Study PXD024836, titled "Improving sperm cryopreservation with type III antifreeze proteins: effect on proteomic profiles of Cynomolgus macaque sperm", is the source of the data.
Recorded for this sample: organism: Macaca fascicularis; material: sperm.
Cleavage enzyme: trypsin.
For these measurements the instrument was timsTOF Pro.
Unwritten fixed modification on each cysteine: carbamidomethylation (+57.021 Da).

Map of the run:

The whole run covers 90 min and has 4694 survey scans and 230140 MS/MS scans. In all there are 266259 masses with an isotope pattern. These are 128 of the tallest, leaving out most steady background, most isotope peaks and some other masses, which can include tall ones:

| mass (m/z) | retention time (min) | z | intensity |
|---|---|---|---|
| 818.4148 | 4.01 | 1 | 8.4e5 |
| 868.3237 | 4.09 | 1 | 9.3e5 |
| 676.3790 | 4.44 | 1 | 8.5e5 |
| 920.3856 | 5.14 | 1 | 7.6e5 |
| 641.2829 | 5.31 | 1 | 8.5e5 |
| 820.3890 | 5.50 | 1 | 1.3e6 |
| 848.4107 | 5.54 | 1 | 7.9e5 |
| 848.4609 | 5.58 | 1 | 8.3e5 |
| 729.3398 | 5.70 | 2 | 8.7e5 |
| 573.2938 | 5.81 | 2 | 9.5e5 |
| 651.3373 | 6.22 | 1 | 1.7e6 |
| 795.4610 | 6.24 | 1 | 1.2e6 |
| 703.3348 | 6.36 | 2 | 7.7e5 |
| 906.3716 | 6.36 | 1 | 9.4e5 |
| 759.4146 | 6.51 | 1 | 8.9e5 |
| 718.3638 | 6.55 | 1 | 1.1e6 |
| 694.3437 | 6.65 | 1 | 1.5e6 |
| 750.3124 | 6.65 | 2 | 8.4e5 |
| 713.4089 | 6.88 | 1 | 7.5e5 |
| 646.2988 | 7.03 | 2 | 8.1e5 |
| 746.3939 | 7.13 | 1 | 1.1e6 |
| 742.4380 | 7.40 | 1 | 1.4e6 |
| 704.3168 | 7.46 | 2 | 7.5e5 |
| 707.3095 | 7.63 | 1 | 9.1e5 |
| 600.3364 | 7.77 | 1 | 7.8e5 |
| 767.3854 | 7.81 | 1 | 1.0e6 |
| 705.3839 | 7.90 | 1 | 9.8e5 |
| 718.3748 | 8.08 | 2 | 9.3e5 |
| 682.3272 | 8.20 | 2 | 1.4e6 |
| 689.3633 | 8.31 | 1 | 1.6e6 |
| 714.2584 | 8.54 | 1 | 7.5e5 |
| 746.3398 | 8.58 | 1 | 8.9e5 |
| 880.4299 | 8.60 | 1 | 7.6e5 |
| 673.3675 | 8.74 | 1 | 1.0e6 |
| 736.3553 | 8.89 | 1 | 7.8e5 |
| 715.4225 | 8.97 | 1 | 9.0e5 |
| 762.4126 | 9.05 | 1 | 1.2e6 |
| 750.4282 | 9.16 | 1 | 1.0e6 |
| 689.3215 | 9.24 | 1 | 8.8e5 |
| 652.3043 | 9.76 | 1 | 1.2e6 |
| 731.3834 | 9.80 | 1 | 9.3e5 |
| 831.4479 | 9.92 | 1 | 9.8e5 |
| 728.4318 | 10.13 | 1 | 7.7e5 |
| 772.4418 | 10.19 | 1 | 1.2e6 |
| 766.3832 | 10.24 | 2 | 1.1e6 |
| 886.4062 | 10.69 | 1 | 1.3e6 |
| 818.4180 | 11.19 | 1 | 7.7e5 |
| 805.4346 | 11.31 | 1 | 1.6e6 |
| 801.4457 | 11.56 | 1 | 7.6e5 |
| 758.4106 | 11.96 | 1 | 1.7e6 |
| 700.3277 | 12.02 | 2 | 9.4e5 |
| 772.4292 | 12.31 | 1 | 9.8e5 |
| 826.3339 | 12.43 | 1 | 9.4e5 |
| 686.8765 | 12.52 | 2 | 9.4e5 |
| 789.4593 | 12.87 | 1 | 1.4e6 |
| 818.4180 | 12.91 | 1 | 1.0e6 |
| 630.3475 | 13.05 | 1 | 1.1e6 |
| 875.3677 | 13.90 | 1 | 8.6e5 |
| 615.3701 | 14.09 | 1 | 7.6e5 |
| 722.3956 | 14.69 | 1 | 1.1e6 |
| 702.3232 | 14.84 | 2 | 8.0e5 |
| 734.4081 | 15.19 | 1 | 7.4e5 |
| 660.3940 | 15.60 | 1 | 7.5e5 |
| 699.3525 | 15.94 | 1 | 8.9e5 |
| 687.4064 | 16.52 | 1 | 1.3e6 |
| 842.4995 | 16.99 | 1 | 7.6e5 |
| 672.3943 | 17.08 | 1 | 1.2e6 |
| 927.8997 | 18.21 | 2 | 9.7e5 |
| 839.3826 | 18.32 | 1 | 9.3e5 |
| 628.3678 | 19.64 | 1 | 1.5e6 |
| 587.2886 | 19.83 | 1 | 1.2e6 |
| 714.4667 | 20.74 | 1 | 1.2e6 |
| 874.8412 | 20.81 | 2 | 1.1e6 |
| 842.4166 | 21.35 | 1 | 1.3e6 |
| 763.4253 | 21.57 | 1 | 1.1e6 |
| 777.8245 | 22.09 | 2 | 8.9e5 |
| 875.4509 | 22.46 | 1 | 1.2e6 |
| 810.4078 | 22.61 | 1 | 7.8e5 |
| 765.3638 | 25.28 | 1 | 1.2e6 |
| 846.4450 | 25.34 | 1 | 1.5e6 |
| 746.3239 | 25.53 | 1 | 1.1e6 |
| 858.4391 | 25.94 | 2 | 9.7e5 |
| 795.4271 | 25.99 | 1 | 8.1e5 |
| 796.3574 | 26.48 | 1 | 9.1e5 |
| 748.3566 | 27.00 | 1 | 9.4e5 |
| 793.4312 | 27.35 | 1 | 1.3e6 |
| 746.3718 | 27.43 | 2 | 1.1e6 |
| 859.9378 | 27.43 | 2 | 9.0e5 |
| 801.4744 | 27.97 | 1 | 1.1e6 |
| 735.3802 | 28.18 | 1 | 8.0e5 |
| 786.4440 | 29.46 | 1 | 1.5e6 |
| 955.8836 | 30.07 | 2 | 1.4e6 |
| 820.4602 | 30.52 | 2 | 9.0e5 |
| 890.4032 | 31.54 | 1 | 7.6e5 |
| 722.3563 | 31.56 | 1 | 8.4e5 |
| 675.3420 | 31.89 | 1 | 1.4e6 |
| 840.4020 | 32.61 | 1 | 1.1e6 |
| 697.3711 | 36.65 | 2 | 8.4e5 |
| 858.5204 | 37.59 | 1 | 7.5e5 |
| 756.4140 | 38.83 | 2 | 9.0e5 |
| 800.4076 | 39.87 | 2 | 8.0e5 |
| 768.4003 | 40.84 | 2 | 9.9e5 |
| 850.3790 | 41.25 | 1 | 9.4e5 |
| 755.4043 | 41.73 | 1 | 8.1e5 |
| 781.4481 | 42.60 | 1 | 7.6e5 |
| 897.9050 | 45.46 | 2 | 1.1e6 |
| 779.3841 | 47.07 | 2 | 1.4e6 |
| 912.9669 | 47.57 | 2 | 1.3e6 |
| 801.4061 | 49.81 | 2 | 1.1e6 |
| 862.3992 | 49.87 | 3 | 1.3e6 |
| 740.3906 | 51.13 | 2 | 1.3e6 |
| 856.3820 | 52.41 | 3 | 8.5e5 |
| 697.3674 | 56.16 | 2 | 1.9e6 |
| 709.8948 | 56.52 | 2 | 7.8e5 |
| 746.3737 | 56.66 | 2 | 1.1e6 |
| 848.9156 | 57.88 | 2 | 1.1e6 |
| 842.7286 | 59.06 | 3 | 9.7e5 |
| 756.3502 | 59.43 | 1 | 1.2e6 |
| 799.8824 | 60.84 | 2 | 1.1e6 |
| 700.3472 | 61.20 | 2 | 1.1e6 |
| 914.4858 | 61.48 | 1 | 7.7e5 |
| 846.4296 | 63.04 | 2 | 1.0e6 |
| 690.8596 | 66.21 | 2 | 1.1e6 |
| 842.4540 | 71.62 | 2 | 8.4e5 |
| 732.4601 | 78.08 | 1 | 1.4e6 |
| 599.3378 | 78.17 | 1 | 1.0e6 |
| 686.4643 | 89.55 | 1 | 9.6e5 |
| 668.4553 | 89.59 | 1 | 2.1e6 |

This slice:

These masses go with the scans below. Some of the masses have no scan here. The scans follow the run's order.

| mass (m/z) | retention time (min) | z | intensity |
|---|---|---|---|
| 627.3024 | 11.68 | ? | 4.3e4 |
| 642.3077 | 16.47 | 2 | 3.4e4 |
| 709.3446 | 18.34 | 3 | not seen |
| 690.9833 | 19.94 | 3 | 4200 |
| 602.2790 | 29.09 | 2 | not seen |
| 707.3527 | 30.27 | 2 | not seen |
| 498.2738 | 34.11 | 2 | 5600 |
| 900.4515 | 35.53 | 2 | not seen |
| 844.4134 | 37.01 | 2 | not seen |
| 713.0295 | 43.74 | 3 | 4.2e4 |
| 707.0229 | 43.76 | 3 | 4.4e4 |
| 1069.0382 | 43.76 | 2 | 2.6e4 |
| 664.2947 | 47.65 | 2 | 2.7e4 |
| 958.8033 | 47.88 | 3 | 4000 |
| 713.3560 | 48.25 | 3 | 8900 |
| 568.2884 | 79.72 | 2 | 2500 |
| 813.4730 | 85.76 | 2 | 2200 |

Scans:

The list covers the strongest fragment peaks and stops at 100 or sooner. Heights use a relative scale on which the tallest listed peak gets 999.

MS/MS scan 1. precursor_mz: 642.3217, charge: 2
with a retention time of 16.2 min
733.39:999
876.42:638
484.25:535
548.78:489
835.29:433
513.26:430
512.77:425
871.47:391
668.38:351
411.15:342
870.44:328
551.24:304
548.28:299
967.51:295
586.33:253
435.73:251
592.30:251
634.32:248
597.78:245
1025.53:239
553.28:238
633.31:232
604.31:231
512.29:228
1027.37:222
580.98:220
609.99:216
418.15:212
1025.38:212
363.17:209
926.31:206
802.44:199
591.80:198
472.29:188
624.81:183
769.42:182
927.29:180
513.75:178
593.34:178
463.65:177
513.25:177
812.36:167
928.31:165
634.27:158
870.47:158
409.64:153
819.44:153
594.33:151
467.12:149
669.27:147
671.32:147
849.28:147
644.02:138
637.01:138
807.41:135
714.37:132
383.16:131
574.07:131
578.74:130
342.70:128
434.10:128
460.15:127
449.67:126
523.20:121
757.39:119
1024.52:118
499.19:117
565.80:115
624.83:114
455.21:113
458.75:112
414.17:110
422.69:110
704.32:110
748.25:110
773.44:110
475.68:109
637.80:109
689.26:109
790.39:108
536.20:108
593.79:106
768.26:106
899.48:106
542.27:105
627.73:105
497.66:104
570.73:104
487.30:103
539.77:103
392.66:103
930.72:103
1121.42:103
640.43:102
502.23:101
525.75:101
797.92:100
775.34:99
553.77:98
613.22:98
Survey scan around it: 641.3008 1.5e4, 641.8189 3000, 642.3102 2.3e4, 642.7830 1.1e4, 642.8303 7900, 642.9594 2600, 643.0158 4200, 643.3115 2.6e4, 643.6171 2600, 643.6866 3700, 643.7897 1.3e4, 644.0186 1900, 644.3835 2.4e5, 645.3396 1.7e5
ID: TSAGPHFNPLSR, 99%
Ion assignments: y_4+ at 472.29; y_5+ at 586.33; y_6+ at 733.39; y_7+ at 870.47; y_7++ at 435.73; y_8+ at 967.51; y_8++ at 484.25; y_9+ at 1024.52; y_9++ at 512.77; y_10++ at 548.28; y_11++ at 591.80; b_6+ at 551.24; b_8+ at 812.36; b_9++ at 455.21; y_10-NH3++ at 539.77; parent-H2O++ at 633.31; y_9++ isotope at 513.26; y_11++ isotope at 592.30

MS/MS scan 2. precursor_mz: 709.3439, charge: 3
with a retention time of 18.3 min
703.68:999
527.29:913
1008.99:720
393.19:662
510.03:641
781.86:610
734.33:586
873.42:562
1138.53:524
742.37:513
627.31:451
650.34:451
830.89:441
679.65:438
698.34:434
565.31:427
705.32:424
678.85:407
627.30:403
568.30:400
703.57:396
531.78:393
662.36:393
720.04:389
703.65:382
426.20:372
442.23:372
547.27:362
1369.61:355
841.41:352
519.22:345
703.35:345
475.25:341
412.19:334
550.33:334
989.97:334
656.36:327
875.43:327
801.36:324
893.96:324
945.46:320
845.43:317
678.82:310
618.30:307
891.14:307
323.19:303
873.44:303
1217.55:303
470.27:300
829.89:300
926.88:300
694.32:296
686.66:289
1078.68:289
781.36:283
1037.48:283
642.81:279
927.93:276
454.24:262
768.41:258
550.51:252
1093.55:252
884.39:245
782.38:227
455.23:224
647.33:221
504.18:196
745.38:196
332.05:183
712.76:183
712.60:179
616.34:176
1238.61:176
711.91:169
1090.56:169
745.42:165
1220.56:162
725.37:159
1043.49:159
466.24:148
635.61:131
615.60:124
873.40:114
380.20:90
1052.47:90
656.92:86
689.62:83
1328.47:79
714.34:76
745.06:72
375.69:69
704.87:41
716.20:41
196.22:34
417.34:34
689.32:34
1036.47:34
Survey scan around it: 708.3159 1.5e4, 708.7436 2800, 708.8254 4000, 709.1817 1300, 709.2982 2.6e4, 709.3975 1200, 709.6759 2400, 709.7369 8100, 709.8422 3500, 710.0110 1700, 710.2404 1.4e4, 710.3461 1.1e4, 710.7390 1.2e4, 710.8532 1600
ID: QQT(-18.01)PKPPETTYMSQGPTPR, 60%; alternatively QQTPKPPETT(-18.01)YMSQGPTPR, 10%; alternatively QQTPKPPET(-18.01)TYMSQGPTPR, 10%
The doubt is over which residue is modified.
Ion assignments for the first candidate: y_4+ at 470.27; y_5+ at 527.29; y_7+ at 742.37; y_8+ at 873.42; y_9+ at 1036.47; y_14++ at 781.36; y_15++ at 845.43; y_16++ at 893.96; b_5+ at 565.31; b_6+ at 662.36; b_10+ at 1090.56; b_11++ at 627.31; b_17++ at 927.93; y_7-NH3+ at 725.37; y_11-H2O+ at 1220.56; b_11-H2O++ at 618.30; parent-H2O+++ at 703.35; parent-NH3+++ at 703.68

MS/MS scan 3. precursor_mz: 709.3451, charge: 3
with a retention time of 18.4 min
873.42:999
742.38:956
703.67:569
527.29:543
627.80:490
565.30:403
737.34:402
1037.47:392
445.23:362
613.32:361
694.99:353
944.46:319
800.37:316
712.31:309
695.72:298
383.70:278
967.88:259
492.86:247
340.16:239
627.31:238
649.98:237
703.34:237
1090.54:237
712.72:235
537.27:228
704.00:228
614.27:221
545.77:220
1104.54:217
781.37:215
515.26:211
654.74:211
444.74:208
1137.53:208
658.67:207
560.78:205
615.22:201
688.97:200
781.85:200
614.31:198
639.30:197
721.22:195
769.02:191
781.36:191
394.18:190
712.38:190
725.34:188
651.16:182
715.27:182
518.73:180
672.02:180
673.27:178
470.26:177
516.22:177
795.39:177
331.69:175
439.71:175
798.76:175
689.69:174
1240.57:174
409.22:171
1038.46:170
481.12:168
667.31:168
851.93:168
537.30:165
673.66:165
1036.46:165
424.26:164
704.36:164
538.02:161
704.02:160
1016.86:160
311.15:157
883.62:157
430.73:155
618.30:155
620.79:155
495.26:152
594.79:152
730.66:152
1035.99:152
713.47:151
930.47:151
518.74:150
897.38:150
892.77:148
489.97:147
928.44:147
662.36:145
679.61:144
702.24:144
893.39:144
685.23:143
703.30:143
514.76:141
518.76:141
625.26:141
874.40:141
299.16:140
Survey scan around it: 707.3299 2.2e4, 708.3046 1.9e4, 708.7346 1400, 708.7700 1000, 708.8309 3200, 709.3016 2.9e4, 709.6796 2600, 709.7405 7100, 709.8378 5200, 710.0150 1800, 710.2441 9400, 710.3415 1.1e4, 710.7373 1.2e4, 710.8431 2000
ID: QQT(-18.01)PKPPETTYMSQGPTPR, 65%; alternatively QQTPKPPET(-18.01)TYMSQGPTPR, 5%
The doubt is over which residue is modified.
Ion assignments for the first candidate: y_5+ at 527.29; y_7+ at 742.38; y_8+ at 873.42; y_9++ at 518.74; y_10+ at 1137.53; y_14++ at 781.37; b_3+ at 340.16; b_5+ at 565.30; b_6+ at 662.36; b_6++ at 331.69; b_8++ at 444.74; b_9++ at 495.26; b_10+ at 1090.54; b_10++ at 545.77; b_11++ at 627.31; b_14++ at 800.37; y_7-NH3+ at 725.34; b_10-NH3++ at 537.27; b_11-H2O++ at 618.30; parent-H2O+++ at 703.34; parent-NH3+++ at 703.67

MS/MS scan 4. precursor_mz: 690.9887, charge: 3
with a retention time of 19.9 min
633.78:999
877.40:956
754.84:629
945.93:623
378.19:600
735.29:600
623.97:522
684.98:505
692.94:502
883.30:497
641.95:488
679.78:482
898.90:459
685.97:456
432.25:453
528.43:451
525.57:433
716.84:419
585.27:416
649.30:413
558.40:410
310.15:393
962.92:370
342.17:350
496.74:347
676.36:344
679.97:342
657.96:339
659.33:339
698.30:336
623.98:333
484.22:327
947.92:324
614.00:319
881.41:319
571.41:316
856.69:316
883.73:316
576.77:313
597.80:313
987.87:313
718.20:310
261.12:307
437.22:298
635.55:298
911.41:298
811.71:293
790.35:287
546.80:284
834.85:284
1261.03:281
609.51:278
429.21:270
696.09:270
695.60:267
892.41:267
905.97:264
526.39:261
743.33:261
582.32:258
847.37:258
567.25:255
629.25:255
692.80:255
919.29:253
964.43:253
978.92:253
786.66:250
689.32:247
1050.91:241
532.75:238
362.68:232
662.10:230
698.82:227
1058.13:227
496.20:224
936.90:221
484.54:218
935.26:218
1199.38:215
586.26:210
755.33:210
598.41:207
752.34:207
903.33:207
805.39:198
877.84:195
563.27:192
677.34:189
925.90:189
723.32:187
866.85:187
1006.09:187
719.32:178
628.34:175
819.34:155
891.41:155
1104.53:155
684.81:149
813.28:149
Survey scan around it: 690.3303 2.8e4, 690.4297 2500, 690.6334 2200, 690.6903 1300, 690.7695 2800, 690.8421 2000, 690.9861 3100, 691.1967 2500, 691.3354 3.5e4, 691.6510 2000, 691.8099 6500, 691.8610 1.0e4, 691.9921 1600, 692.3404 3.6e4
ID: QAQQERD(-18.01)ELADEIANSSGK, 10%; alternatively QAQQERDE(-18.01)LADEIANSSGK, 10%; alternatively QAQQE(-18.01)RDELADEIANSSGK, 10%
The doubt is over which residue is modified.
Ion assignments for the first candidate: y_4+ at 378.19; y_6+ at 563.27; y_7+ at 676.36; y_8+ at 805.39; y_11+ at 1104.53; b_5+ at 585.27; b_8++ at 484.22; b_11++ at 633.78; b_12++ at 698.30; b_13++ at 754.84; b_14++ at 790.35; b_15++ at 847.37; b_18++ at 962.92; y_7-NH3+ at 659.33; b_3-H2O+ at 310.15; b_5-H2O+ at 567.25; b_17-NH3++ at 925.90; parent-H2O+++ at 684.98

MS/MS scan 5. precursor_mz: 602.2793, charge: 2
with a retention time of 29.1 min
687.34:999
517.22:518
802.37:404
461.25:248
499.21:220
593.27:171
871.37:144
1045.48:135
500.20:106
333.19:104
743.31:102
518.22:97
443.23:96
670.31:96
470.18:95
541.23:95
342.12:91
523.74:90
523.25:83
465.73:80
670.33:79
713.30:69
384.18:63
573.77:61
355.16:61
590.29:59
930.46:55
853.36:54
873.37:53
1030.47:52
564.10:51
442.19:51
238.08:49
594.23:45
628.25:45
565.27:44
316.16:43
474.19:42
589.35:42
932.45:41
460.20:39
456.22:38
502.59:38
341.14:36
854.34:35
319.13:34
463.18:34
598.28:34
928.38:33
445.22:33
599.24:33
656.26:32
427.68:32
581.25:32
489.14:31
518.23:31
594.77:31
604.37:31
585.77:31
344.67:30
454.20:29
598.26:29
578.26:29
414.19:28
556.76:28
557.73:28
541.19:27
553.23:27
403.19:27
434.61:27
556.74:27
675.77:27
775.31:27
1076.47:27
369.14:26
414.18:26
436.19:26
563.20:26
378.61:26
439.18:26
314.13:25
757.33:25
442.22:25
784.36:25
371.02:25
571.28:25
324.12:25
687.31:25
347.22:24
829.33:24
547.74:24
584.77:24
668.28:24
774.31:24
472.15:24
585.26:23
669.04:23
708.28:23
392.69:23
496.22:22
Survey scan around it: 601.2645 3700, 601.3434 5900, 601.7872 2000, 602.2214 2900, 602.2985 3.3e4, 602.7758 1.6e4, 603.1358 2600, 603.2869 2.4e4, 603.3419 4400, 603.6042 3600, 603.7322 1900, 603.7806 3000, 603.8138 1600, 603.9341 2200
ID: GTDKDPEQWK, 99%
Ion assignments: y_2+ at 333.19; y_3+ at 461.25; y_4+ at 590.29; y_5+ at 687.34; y_6+ at 802.37; y_7+ at 930.46; y_7++ at 465.73; y_8+ at 1045.48; y_8++ at 523.25; y_9++ at 573.77; b_5+ at 517.22; b_7+ at 743.31; b_8+ at 871.37; b_8++ at 436.19; y_2-NH3+ at 316.16; y_5-NH3+ at 670.33; y_6-H2O+ at 784.36; y_9-NH3++ at 565.27; b_4-H2O+ at 384.18; b_5-H2O+ at 499.21; b_5-NH3+ at 500.20; b_8-H2O+ at 853.36; b_8-NH3+ at 854.34; b_8-NH3++ at 427.68; parent-H2O++ at 593.27; int(DPE) at 342.12; int(PEQ) at 355.16; int(TDKD) at 460.20; int(DPEQ) at 470.18; int(PEQW) at 541.23

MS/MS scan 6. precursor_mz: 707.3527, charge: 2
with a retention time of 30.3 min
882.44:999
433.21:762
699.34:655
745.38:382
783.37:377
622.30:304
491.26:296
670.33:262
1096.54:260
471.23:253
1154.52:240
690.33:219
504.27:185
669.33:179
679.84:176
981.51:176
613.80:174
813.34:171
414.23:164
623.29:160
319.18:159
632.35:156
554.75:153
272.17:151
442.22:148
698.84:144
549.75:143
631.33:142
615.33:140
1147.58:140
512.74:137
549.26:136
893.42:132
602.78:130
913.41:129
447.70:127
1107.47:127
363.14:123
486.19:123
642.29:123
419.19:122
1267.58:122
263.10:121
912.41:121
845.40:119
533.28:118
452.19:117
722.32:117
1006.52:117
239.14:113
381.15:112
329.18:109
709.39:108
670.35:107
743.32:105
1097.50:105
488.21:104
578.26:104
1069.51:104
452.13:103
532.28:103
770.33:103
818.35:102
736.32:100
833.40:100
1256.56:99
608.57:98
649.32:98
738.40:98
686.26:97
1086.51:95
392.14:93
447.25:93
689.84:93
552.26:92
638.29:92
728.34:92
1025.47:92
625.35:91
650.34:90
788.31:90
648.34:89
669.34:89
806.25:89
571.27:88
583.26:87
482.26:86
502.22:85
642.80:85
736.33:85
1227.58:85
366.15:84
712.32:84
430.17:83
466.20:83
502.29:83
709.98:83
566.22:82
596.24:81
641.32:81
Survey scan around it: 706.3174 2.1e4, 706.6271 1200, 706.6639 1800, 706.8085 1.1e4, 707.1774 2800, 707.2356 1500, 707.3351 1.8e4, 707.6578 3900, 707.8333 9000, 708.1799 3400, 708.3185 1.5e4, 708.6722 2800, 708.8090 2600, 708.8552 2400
ID: GLFDVHNEANGIK, 99%
Ion assignments: y_5+ at 502.29; y_6+ at 631.33; y_7+ at 745.38; y_8+ at 882.44; y_9+ at 981.51; y_9++ at 491.26; y_10+ at 1096.54; y_11++ at 622.30; b_4+ at 433.21; b_5+ at 532.28; b_6+ at 669.34; b_7+ at 783.37; b_8+ at 912.41; b_10+ at 1097.50; b_10++ at 549.26; b_11+ at 1154.52; b_12+ at 1267.58; y_4-NH3+ at 414.23; y_9-H2O++ at 482.26; y_11-NH3++ at 613.80; y_12-NH3++ at 670.33; b_8-H2O++ at 447.70; parent-NH3++ at 698.84; int(HNE) at 381.15; int(HNEA) at 452.19; int(DVHN) at 466.20

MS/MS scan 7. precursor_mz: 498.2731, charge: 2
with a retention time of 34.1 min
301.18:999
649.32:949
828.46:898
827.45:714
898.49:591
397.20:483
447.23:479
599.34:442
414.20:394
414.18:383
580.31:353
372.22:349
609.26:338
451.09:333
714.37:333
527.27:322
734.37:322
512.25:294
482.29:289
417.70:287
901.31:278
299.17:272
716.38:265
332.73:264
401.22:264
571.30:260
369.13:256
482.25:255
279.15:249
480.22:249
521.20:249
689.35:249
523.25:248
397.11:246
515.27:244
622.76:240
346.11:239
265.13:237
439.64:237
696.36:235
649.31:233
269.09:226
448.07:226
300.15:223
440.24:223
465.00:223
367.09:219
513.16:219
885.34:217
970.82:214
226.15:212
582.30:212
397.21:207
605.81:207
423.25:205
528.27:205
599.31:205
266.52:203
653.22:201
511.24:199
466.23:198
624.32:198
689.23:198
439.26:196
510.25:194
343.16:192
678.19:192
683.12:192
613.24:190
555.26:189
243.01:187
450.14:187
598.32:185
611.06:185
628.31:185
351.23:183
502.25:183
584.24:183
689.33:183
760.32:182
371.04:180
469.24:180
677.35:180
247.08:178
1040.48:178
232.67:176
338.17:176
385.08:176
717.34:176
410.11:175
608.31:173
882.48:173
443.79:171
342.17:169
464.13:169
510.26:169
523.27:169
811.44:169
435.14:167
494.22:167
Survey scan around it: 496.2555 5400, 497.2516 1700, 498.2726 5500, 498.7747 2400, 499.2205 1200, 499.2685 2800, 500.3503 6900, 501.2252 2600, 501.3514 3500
ID: PALDLNAPGK, 85%
Ion assignments: y_3+ at 301.18; y_4+ at 372.22; y_6+ at 599.34; y_7+ at 714.37; y_8+ at 827.45; y_9+ at 898.49; b_4+ at 397.21; y_5-NH3+ at 469.24; y_7-H2O+ at 696.36; b_7-H2O+ at 677.35

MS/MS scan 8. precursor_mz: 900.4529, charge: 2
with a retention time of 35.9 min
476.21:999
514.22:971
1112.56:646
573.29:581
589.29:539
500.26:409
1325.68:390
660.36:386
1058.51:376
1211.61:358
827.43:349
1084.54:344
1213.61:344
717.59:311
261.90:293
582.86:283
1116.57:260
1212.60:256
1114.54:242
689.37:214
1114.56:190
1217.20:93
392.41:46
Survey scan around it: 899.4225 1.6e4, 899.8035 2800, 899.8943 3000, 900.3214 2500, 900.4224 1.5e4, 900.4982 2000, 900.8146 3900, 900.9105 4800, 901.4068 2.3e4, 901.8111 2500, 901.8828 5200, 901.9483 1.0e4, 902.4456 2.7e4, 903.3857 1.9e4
ID: FQAEIVPVTTTVHDDK, 90%
Ion assignments: y_4+ at 514.22; y_10+ at 1112.56; y_11+ at 1211.61; b_4+ at 476.21; b_5+ at 589.29; int(PVTTT) at 500.26

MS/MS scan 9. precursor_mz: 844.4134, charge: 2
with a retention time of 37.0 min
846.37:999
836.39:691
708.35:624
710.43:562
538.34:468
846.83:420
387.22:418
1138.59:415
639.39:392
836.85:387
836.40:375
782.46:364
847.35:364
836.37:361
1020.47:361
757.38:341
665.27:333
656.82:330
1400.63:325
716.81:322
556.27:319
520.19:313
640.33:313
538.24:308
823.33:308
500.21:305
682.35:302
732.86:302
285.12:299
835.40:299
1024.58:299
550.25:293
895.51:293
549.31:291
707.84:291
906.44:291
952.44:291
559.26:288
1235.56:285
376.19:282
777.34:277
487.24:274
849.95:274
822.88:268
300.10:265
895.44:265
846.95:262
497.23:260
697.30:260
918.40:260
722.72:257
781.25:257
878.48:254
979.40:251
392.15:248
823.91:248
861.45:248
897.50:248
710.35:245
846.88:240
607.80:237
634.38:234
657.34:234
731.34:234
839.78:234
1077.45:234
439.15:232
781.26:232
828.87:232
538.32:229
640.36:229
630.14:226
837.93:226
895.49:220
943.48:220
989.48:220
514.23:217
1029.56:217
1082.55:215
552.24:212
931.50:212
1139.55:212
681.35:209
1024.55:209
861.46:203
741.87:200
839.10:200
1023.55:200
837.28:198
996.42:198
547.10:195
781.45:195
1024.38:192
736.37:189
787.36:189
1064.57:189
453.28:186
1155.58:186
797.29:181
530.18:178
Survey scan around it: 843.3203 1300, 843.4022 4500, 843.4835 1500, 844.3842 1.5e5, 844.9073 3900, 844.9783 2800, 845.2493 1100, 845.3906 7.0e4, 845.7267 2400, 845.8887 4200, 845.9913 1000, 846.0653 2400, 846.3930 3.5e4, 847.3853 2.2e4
ID: SSVFEDQNAATHLIR, 99%
Ion assignments: y_4+ at 538.34; y_5+ at 639.39; y_6+ at 710.43; y_7+ at 781.45; y_8+ at 895.51; y_9+ at 1023.55; y_10+ at 1138.59; y_12++ at 707.84; b_5+ at 550.25; b_6+ at 665.27; b_13+ at 1400.63; b_14++ at 757.38; y_8-NH3+ at 878.48; parent-H2O++ at 835.40; y_9+ isotope at 1024.55

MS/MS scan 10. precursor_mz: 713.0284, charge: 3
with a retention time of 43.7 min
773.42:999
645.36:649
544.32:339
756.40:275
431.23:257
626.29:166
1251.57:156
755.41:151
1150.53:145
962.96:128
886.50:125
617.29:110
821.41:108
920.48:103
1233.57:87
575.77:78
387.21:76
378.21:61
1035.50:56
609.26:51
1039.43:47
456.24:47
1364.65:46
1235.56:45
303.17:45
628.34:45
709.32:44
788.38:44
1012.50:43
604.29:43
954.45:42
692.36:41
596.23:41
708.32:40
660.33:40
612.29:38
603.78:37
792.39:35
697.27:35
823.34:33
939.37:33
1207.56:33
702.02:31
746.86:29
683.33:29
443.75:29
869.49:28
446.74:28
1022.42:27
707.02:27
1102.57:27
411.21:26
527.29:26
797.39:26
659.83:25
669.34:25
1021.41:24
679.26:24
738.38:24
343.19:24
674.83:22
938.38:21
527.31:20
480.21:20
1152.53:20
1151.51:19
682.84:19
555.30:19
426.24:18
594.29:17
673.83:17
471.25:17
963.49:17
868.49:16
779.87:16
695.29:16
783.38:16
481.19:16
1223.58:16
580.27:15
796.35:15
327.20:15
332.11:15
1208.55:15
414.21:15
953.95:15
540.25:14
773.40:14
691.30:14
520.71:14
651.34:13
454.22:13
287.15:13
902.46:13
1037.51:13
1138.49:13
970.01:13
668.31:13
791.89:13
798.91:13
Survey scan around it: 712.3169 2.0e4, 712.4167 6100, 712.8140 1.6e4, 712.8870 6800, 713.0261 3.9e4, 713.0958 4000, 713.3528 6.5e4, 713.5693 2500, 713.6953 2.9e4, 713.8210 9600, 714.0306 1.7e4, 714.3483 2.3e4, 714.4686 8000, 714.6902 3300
ID: LVNEVHEVDDTIQTLQQR, 99%
Ion assignments: y_2+ at 303.17; y_3+ at 431.23; y_4+ at 544.32; y_5+ at 645.36; y_6+ at 773.42; y_6++ at 387.21; y_7+ at 886.50; y_7++ at 443.75; y_9+ at 1102.57; y_13++ at 791.89; y_16++ at 962.96; y_17++ at 1012.50; b_3+ at 327.20; b_4+ at 456.24; b_6+ at 692.36; b_7+ at 821.41; b_7++ at 411.21; b_8+ at 920.48; b_9+ at 1035.50; b_10+ at 1150.53; b_10++ at 575.77; b_11+ at 1251.57; b_11++ at 626.29; b_12+ at 1364.65; b_12++ at 682.84; b_13++ at 746.86; b_14++ at 797.39; y_4-NH3+ at 527.29; y_5-NH3+ at 628.34; y_6-H2O+ at 755.41; y_6-NH3+ at 756.40; y_6-H2O++ at 378.21; y_7-H2O+ at 868.49; y_13-NH3++ at 783.38; y_16-H2O++ at 953.95; y_16-NH3++ at 954.45; b_8-H2O+ at 902.46; b_11-H2O+ at 1233.57; b_11-H2O++ at 617.29; b_12-H2O++ at 673.83; b_14-H2O++ at 788.38; a_11+ at 1223.58; parent-H2O+++ at 707.02; int(DDT) at 332.11; int(TIQ) at 343.19; int(QTLQ) at 471.25; int(NEVH) at 480.21; b_12++ isotope at 683.33

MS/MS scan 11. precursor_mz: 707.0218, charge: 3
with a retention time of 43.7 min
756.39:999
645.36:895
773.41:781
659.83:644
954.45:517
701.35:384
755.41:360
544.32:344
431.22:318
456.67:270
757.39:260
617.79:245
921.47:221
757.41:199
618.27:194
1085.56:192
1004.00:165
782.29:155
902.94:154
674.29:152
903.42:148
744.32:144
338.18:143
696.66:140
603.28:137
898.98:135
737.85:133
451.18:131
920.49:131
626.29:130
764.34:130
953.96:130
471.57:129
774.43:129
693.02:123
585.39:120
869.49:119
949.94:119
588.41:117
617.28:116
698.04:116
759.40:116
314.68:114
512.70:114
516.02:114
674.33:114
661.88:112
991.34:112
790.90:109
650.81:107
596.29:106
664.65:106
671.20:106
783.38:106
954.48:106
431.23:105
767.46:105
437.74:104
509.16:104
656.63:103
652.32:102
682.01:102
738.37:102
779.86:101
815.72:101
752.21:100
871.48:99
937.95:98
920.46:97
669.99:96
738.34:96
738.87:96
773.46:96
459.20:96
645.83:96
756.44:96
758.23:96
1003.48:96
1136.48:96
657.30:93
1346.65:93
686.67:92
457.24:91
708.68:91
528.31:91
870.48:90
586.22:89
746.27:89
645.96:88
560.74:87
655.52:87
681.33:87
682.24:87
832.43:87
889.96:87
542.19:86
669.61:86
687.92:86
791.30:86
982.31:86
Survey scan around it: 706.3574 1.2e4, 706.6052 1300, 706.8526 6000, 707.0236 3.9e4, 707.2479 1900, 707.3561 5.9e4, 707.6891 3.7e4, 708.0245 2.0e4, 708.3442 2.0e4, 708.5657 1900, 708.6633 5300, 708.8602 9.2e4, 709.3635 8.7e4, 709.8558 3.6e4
ID: LVNEVHEVDDT(-18.01)IQTLQQR, 35%; alternatively LVNEVHEVD(-18.01)DTIQTLQQR, 25%; alternatively LVNEVHEVDD(-18.01)TIQTLQQR, 20%; alternatively LVNEVHE(-18.01)VDDTIQTLQQR, 5%
The doubt is over which residue is modified.
Ion assignments for the first candidate: y_3+ at 431.23; y_4+ at 544.32; y_5+ at 645.36; y_6+ at 773.41; y_14++ at 832.43; y_16++ at 953.96; y_17++ at 1003.48; b_8+ at 920.49; b_11++ at 617.28; b_12+ at 1346.65; b_13++ at 737.85; y_6-H2O+ at 755.41; y_6-NH3+ at 756.39; y_7-NH3+ at 869.49; b_6-NH3++ at 338.18; b_14-NH3++ at 779.86; parent-NH3+++ at 701.35

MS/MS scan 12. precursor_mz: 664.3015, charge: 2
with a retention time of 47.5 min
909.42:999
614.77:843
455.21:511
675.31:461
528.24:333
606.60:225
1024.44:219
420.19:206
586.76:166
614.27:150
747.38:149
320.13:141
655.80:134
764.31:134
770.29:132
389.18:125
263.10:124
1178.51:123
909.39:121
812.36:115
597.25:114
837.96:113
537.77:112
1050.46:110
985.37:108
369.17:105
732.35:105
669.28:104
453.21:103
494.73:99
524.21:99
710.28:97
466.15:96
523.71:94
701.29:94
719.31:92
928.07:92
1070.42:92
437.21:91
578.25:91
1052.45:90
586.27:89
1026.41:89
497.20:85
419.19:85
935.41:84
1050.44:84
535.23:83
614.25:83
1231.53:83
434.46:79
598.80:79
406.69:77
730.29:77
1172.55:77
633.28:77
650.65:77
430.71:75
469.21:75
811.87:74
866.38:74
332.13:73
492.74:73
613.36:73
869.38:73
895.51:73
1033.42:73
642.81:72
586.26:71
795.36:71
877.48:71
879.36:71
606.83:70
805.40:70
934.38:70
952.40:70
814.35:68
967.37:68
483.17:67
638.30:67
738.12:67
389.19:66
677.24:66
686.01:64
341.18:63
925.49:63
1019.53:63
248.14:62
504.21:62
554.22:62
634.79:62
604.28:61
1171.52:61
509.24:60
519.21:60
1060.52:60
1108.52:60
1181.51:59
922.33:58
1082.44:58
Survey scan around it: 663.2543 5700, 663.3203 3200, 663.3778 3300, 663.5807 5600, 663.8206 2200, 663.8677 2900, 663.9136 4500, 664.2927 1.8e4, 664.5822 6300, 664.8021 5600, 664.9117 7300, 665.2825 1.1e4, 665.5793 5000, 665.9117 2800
ID: VGFDPHFSYMK, 99%
Ion assignments: y_4+ at 528.24; y_5+ at 675.31; y_6+ at 812.36; y_6++ at 406.69; y_7+ at 909.42; y_7++ at 455.21; y_8+ at 1024.44; y_9+ at 1171.52; y_9++ at 586.27; y_10++ at 614.77; b_4+ at 419.19; b_9+ at 1050.46; b_10+ at 1181.51; y_6-NH3+ at 795.36; y_8-NH3++ at 504.21; b_8-H2O+ at 869.38; parent-NH3++ at 655.80; int(HFSY) at 535.23

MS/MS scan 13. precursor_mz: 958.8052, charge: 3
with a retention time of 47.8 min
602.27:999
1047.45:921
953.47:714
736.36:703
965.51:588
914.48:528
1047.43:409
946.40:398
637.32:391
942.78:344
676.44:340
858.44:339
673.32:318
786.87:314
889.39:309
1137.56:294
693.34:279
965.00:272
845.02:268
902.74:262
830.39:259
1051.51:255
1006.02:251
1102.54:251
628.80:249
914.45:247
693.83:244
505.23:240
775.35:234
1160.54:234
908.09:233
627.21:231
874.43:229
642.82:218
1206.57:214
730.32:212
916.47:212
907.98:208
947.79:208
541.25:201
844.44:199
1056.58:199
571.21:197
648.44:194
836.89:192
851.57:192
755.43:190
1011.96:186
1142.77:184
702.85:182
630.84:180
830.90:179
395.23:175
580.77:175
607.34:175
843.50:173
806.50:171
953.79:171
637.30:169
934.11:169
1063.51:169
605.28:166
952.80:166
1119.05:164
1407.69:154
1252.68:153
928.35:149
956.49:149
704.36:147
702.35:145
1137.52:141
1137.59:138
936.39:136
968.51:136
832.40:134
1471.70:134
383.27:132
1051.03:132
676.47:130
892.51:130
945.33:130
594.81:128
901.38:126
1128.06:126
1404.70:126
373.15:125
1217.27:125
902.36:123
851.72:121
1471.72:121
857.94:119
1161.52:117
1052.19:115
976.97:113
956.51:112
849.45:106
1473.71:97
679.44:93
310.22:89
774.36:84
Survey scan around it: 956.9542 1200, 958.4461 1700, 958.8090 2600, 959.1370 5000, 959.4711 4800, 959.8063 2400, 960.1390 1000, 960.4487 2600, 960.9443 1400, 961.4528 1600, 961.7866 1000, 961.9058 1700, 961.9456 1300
ID: LLRPPVESYCSTPTLLTGDTAPEDNK, 90%
Ion assignments: y_4+ at 505.23; y_5+ at 602.27; y_6+ at 673.32; y_7+ at 774.36; y_8+ at 889.39; y_9+ at 946.40; y_10+ at 1047.45; y_11+ at 1160.54; y_11++ at 580.77; y_12++ at 637.32; y_14+ at 1471.72; y_14++ at 736.36; y_15++ at 786.87; y_16++ at 830.39; b_3+ at 383.27; b_6+ at 676.44; b_8+ at 892.51; b_12++ at 702.35; b_15++ at 857.94; b_16++ at 914.48; b_17++ at 965.00; b_19++ at 1051.03; y_12-NH3++ at 628.80; b_11-H2O++ at 642.82; b_12-H2O++ at 693.34; b_12-NH3++ at 693.83; b_17-NH3++ at 956.51; b_21-H2O++ at 1128.06; parent-H2O+++ at 952.80; b_12++ isotope at 702.85; b_17++ isotope at 965.51

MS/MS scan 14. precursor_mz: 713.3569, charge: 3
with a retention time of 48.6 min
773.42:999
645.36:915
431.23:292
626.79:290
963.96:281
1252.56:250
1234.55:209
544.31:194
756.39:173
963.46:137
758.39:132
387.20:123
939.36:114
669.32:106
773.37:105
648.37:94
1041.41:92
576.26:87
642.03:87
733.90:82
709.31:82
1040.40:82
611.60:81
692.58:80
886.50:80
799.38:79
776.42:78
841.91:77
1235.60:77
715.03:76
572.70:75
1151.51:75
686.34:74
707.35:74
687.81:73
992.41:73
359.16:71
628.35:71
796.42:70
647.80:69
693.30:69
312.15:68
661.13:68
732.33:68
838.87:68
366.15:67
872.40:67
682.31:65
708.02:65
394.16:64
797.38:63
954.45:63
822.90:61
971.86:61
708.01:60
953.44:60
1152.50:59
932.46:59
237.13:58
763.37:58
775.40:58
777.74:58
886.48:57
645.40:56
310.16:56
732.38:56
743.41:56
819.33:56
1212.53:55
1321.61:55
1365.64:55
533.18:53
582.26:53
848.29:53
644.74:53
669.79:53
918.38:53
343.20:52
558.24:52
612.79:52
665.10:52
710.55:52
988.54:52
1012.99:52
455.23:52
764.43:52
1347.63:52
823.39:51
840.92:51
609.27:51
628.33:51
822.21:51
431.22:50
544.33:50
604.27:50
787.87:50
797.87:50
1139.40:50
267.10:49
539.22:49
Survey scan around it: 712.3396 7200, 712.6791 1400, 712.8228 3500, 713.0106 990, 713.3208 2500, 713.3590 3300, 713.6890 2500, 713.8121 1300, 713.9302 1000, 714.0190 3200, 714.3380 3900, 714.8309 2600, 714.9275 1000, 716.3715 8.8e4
Relative to scan 10, the neutral mass is about 0.99 Da heavier. Recurring here: scan 10's y_3+, y_4+, y_5+, y_6+ and y_7+. Shifted by that mass, divided by the ion's charge: scan 10's b_10+ to 1151.51, b_10++ to 576.26, b_11+ to 1252.56, b_11++ to 626.79, b_12+ to 1365.64.
ID: LVN(+0.98)EVHEVDDTIQTLQQR, 55%
Ion assignments: y_3+ at 431.23; y_4+ at 544.31; y_5+ at 645.36; y_6+ at 773.42; y_7+ at 886.50; y_16++ at 963.46; y_17++ at 1012.99; b_10+ at 1151.51; b_10++ at 576.26; b_11+ at 1252.56; b_11++ at 626.79; b_12+ at 1365.64; y_6-NH3+ at 756.39; y_16-H2O++ at 954.45; b_11-H2O+ at 1234.55; b_12-H2O+ at 1347.63; parent-H2O+++ at 707.35; int(VH) at 237.13; y_16++ isotope at 963.96

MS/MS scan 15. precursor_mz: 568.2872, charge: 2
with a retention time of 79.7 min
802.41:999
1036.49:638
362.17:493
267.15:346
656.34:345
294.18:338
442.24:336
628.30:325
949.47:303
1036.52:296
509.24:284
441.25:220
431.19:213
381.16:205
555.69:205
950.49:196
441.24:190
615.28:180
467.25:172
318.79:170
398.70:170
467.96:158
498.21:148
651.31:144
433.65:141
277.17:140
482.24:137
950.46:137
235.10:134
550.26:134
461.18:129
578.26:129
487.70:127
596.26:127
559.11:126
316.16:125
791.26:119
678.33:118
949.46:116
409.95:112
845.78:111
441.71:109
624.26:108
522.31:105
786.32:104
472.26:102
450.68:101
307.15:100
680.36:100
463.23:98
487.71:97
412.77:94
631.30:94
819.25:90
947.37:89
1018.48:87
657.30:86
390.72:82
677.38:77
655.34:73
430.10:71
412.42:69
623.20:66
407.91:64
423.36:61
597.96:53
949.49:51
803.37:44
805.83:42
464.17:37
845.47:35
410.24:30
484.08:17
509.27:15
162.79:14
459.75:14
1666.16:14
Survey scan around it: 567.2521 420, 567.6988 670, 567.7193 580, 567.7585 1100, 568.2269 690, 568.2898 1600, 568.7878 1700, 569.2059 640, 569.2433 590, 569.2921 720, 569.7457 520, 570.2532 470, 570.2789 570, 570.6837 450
ID: VSFFDVFFK, 99%
Ion assignments: y_2+ at 294.18; y_3+ at 441.25; y_5+ at 655.34; y_6+ at 802.41; y_7+ at 949.47; y_8+ at 1036.52; y_4-H2O+ at 522.31; b_3-H2O+ at 316.16; b_4-H2O+ at 463.23; b_5-H2O+ at 578.26; int(FFDV) at 509.24

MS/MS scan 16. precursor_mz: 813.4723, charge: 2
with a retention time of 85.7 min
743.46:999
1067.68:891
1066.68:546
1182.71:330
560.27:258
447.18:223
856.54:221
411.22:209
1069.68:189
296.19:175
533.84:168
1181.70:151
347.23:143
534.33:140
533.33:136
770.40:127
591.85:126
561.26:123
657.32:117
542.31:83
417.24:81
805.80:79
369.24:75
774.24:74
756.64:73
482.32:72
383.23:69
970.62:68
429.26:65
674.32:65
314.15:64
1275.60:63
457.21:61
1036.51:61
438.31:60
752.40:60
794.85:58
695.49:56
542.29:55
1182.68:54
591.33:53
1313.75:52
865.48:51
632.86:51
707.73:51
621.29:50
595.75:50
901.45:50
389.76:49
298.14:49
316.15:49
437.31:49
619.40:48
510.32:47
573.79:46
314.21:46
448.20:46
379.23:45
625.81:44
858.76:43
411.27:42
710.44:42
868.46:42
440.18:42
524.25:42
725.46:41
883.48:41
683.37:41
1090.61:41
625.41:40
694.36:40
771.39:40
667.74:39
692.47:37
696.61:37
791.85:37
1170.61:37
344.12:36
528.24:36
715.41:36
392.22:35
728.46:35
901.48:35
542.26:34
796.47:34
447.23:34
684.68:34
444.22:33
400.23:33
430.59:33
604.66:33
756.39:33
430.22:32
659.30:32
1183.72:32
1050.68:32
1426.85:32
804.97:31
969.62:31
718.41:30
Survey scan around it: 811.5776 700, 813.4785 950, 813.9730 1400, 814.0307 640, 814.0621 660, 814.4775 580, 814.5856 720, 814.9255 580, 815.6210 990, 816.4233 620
ID: LSLMDPLLPLSVLSK, 99%
Ion assignments: y_3+ at 347.23; y_5+ at 533.33; y_7+ at 743.46; y_8+ at 856.54; y_9+ at 969.62; y_10+ at 1066.68; y_10++ at 533.84; y_11+ at 1181.70; b_3+ at 314.21; b_5+ at 560.27; b_6+ at 657.32; b_7+ at 770.40; b_8+ at 883.48; y_7-H2O+ at 725.46; b_3-H2O+ at 296.19; b_5-H2O+ at 542.26; b_7-H2O+ at 752.40; b_8-H2O+ at 865.48; parent-NH3++ at 804.97; int(LLPL) at 437.31; int(SLMD) at 447.18; int(LMDP) at 457.21; int(PLSVL) at 510.32

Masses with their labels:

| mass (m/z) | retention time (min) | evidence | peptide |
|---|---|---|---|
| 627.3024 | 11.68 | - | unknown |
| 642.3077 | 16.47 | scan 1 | TSAGPHFNPLSR |
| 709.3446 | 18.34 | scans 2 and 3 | QQT(-18.01)PKPPETTYMSQGPTPR (uncertain) |
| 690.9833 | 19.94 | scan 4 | QAQQERD(-18.01)ELADEIANSSGK (only a guess) |
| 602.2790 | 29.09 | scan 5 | GTDKDPEQWK |
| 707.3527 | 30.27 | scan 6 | GLFDVHNEANGIK |
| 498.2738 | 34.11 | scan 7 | PALDLNAPGK |
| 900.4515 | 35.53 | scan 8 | FQAEIVPVTTTVHDDK |
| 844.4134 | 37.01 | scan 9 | SSVFEDQNAATHLIR |
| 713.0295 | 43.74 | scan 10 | LVNEVHEVDDTIQTLQQR |
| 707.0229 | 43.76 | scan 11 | LVNEVHEVDDT(-18.01)IQTLQQR (site uncertain) |
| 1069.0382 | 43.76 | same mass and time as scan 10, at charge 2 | LVNEVHEVDDTIQTLQQR |
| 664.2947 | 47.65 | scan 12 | VGFDPHFSYMK |
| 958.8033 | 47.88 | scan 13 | LLRPPVESYCSTPTLLTGDTAPEDNK |
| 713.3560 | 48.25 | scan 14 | LVN(+0.98)EVHEVDDTIQTLQQR (uncertain) |
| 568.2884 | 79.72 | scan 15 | VSFFDVFFK |
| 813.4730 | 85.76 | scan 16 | LSLMDPLLPLSVLSK |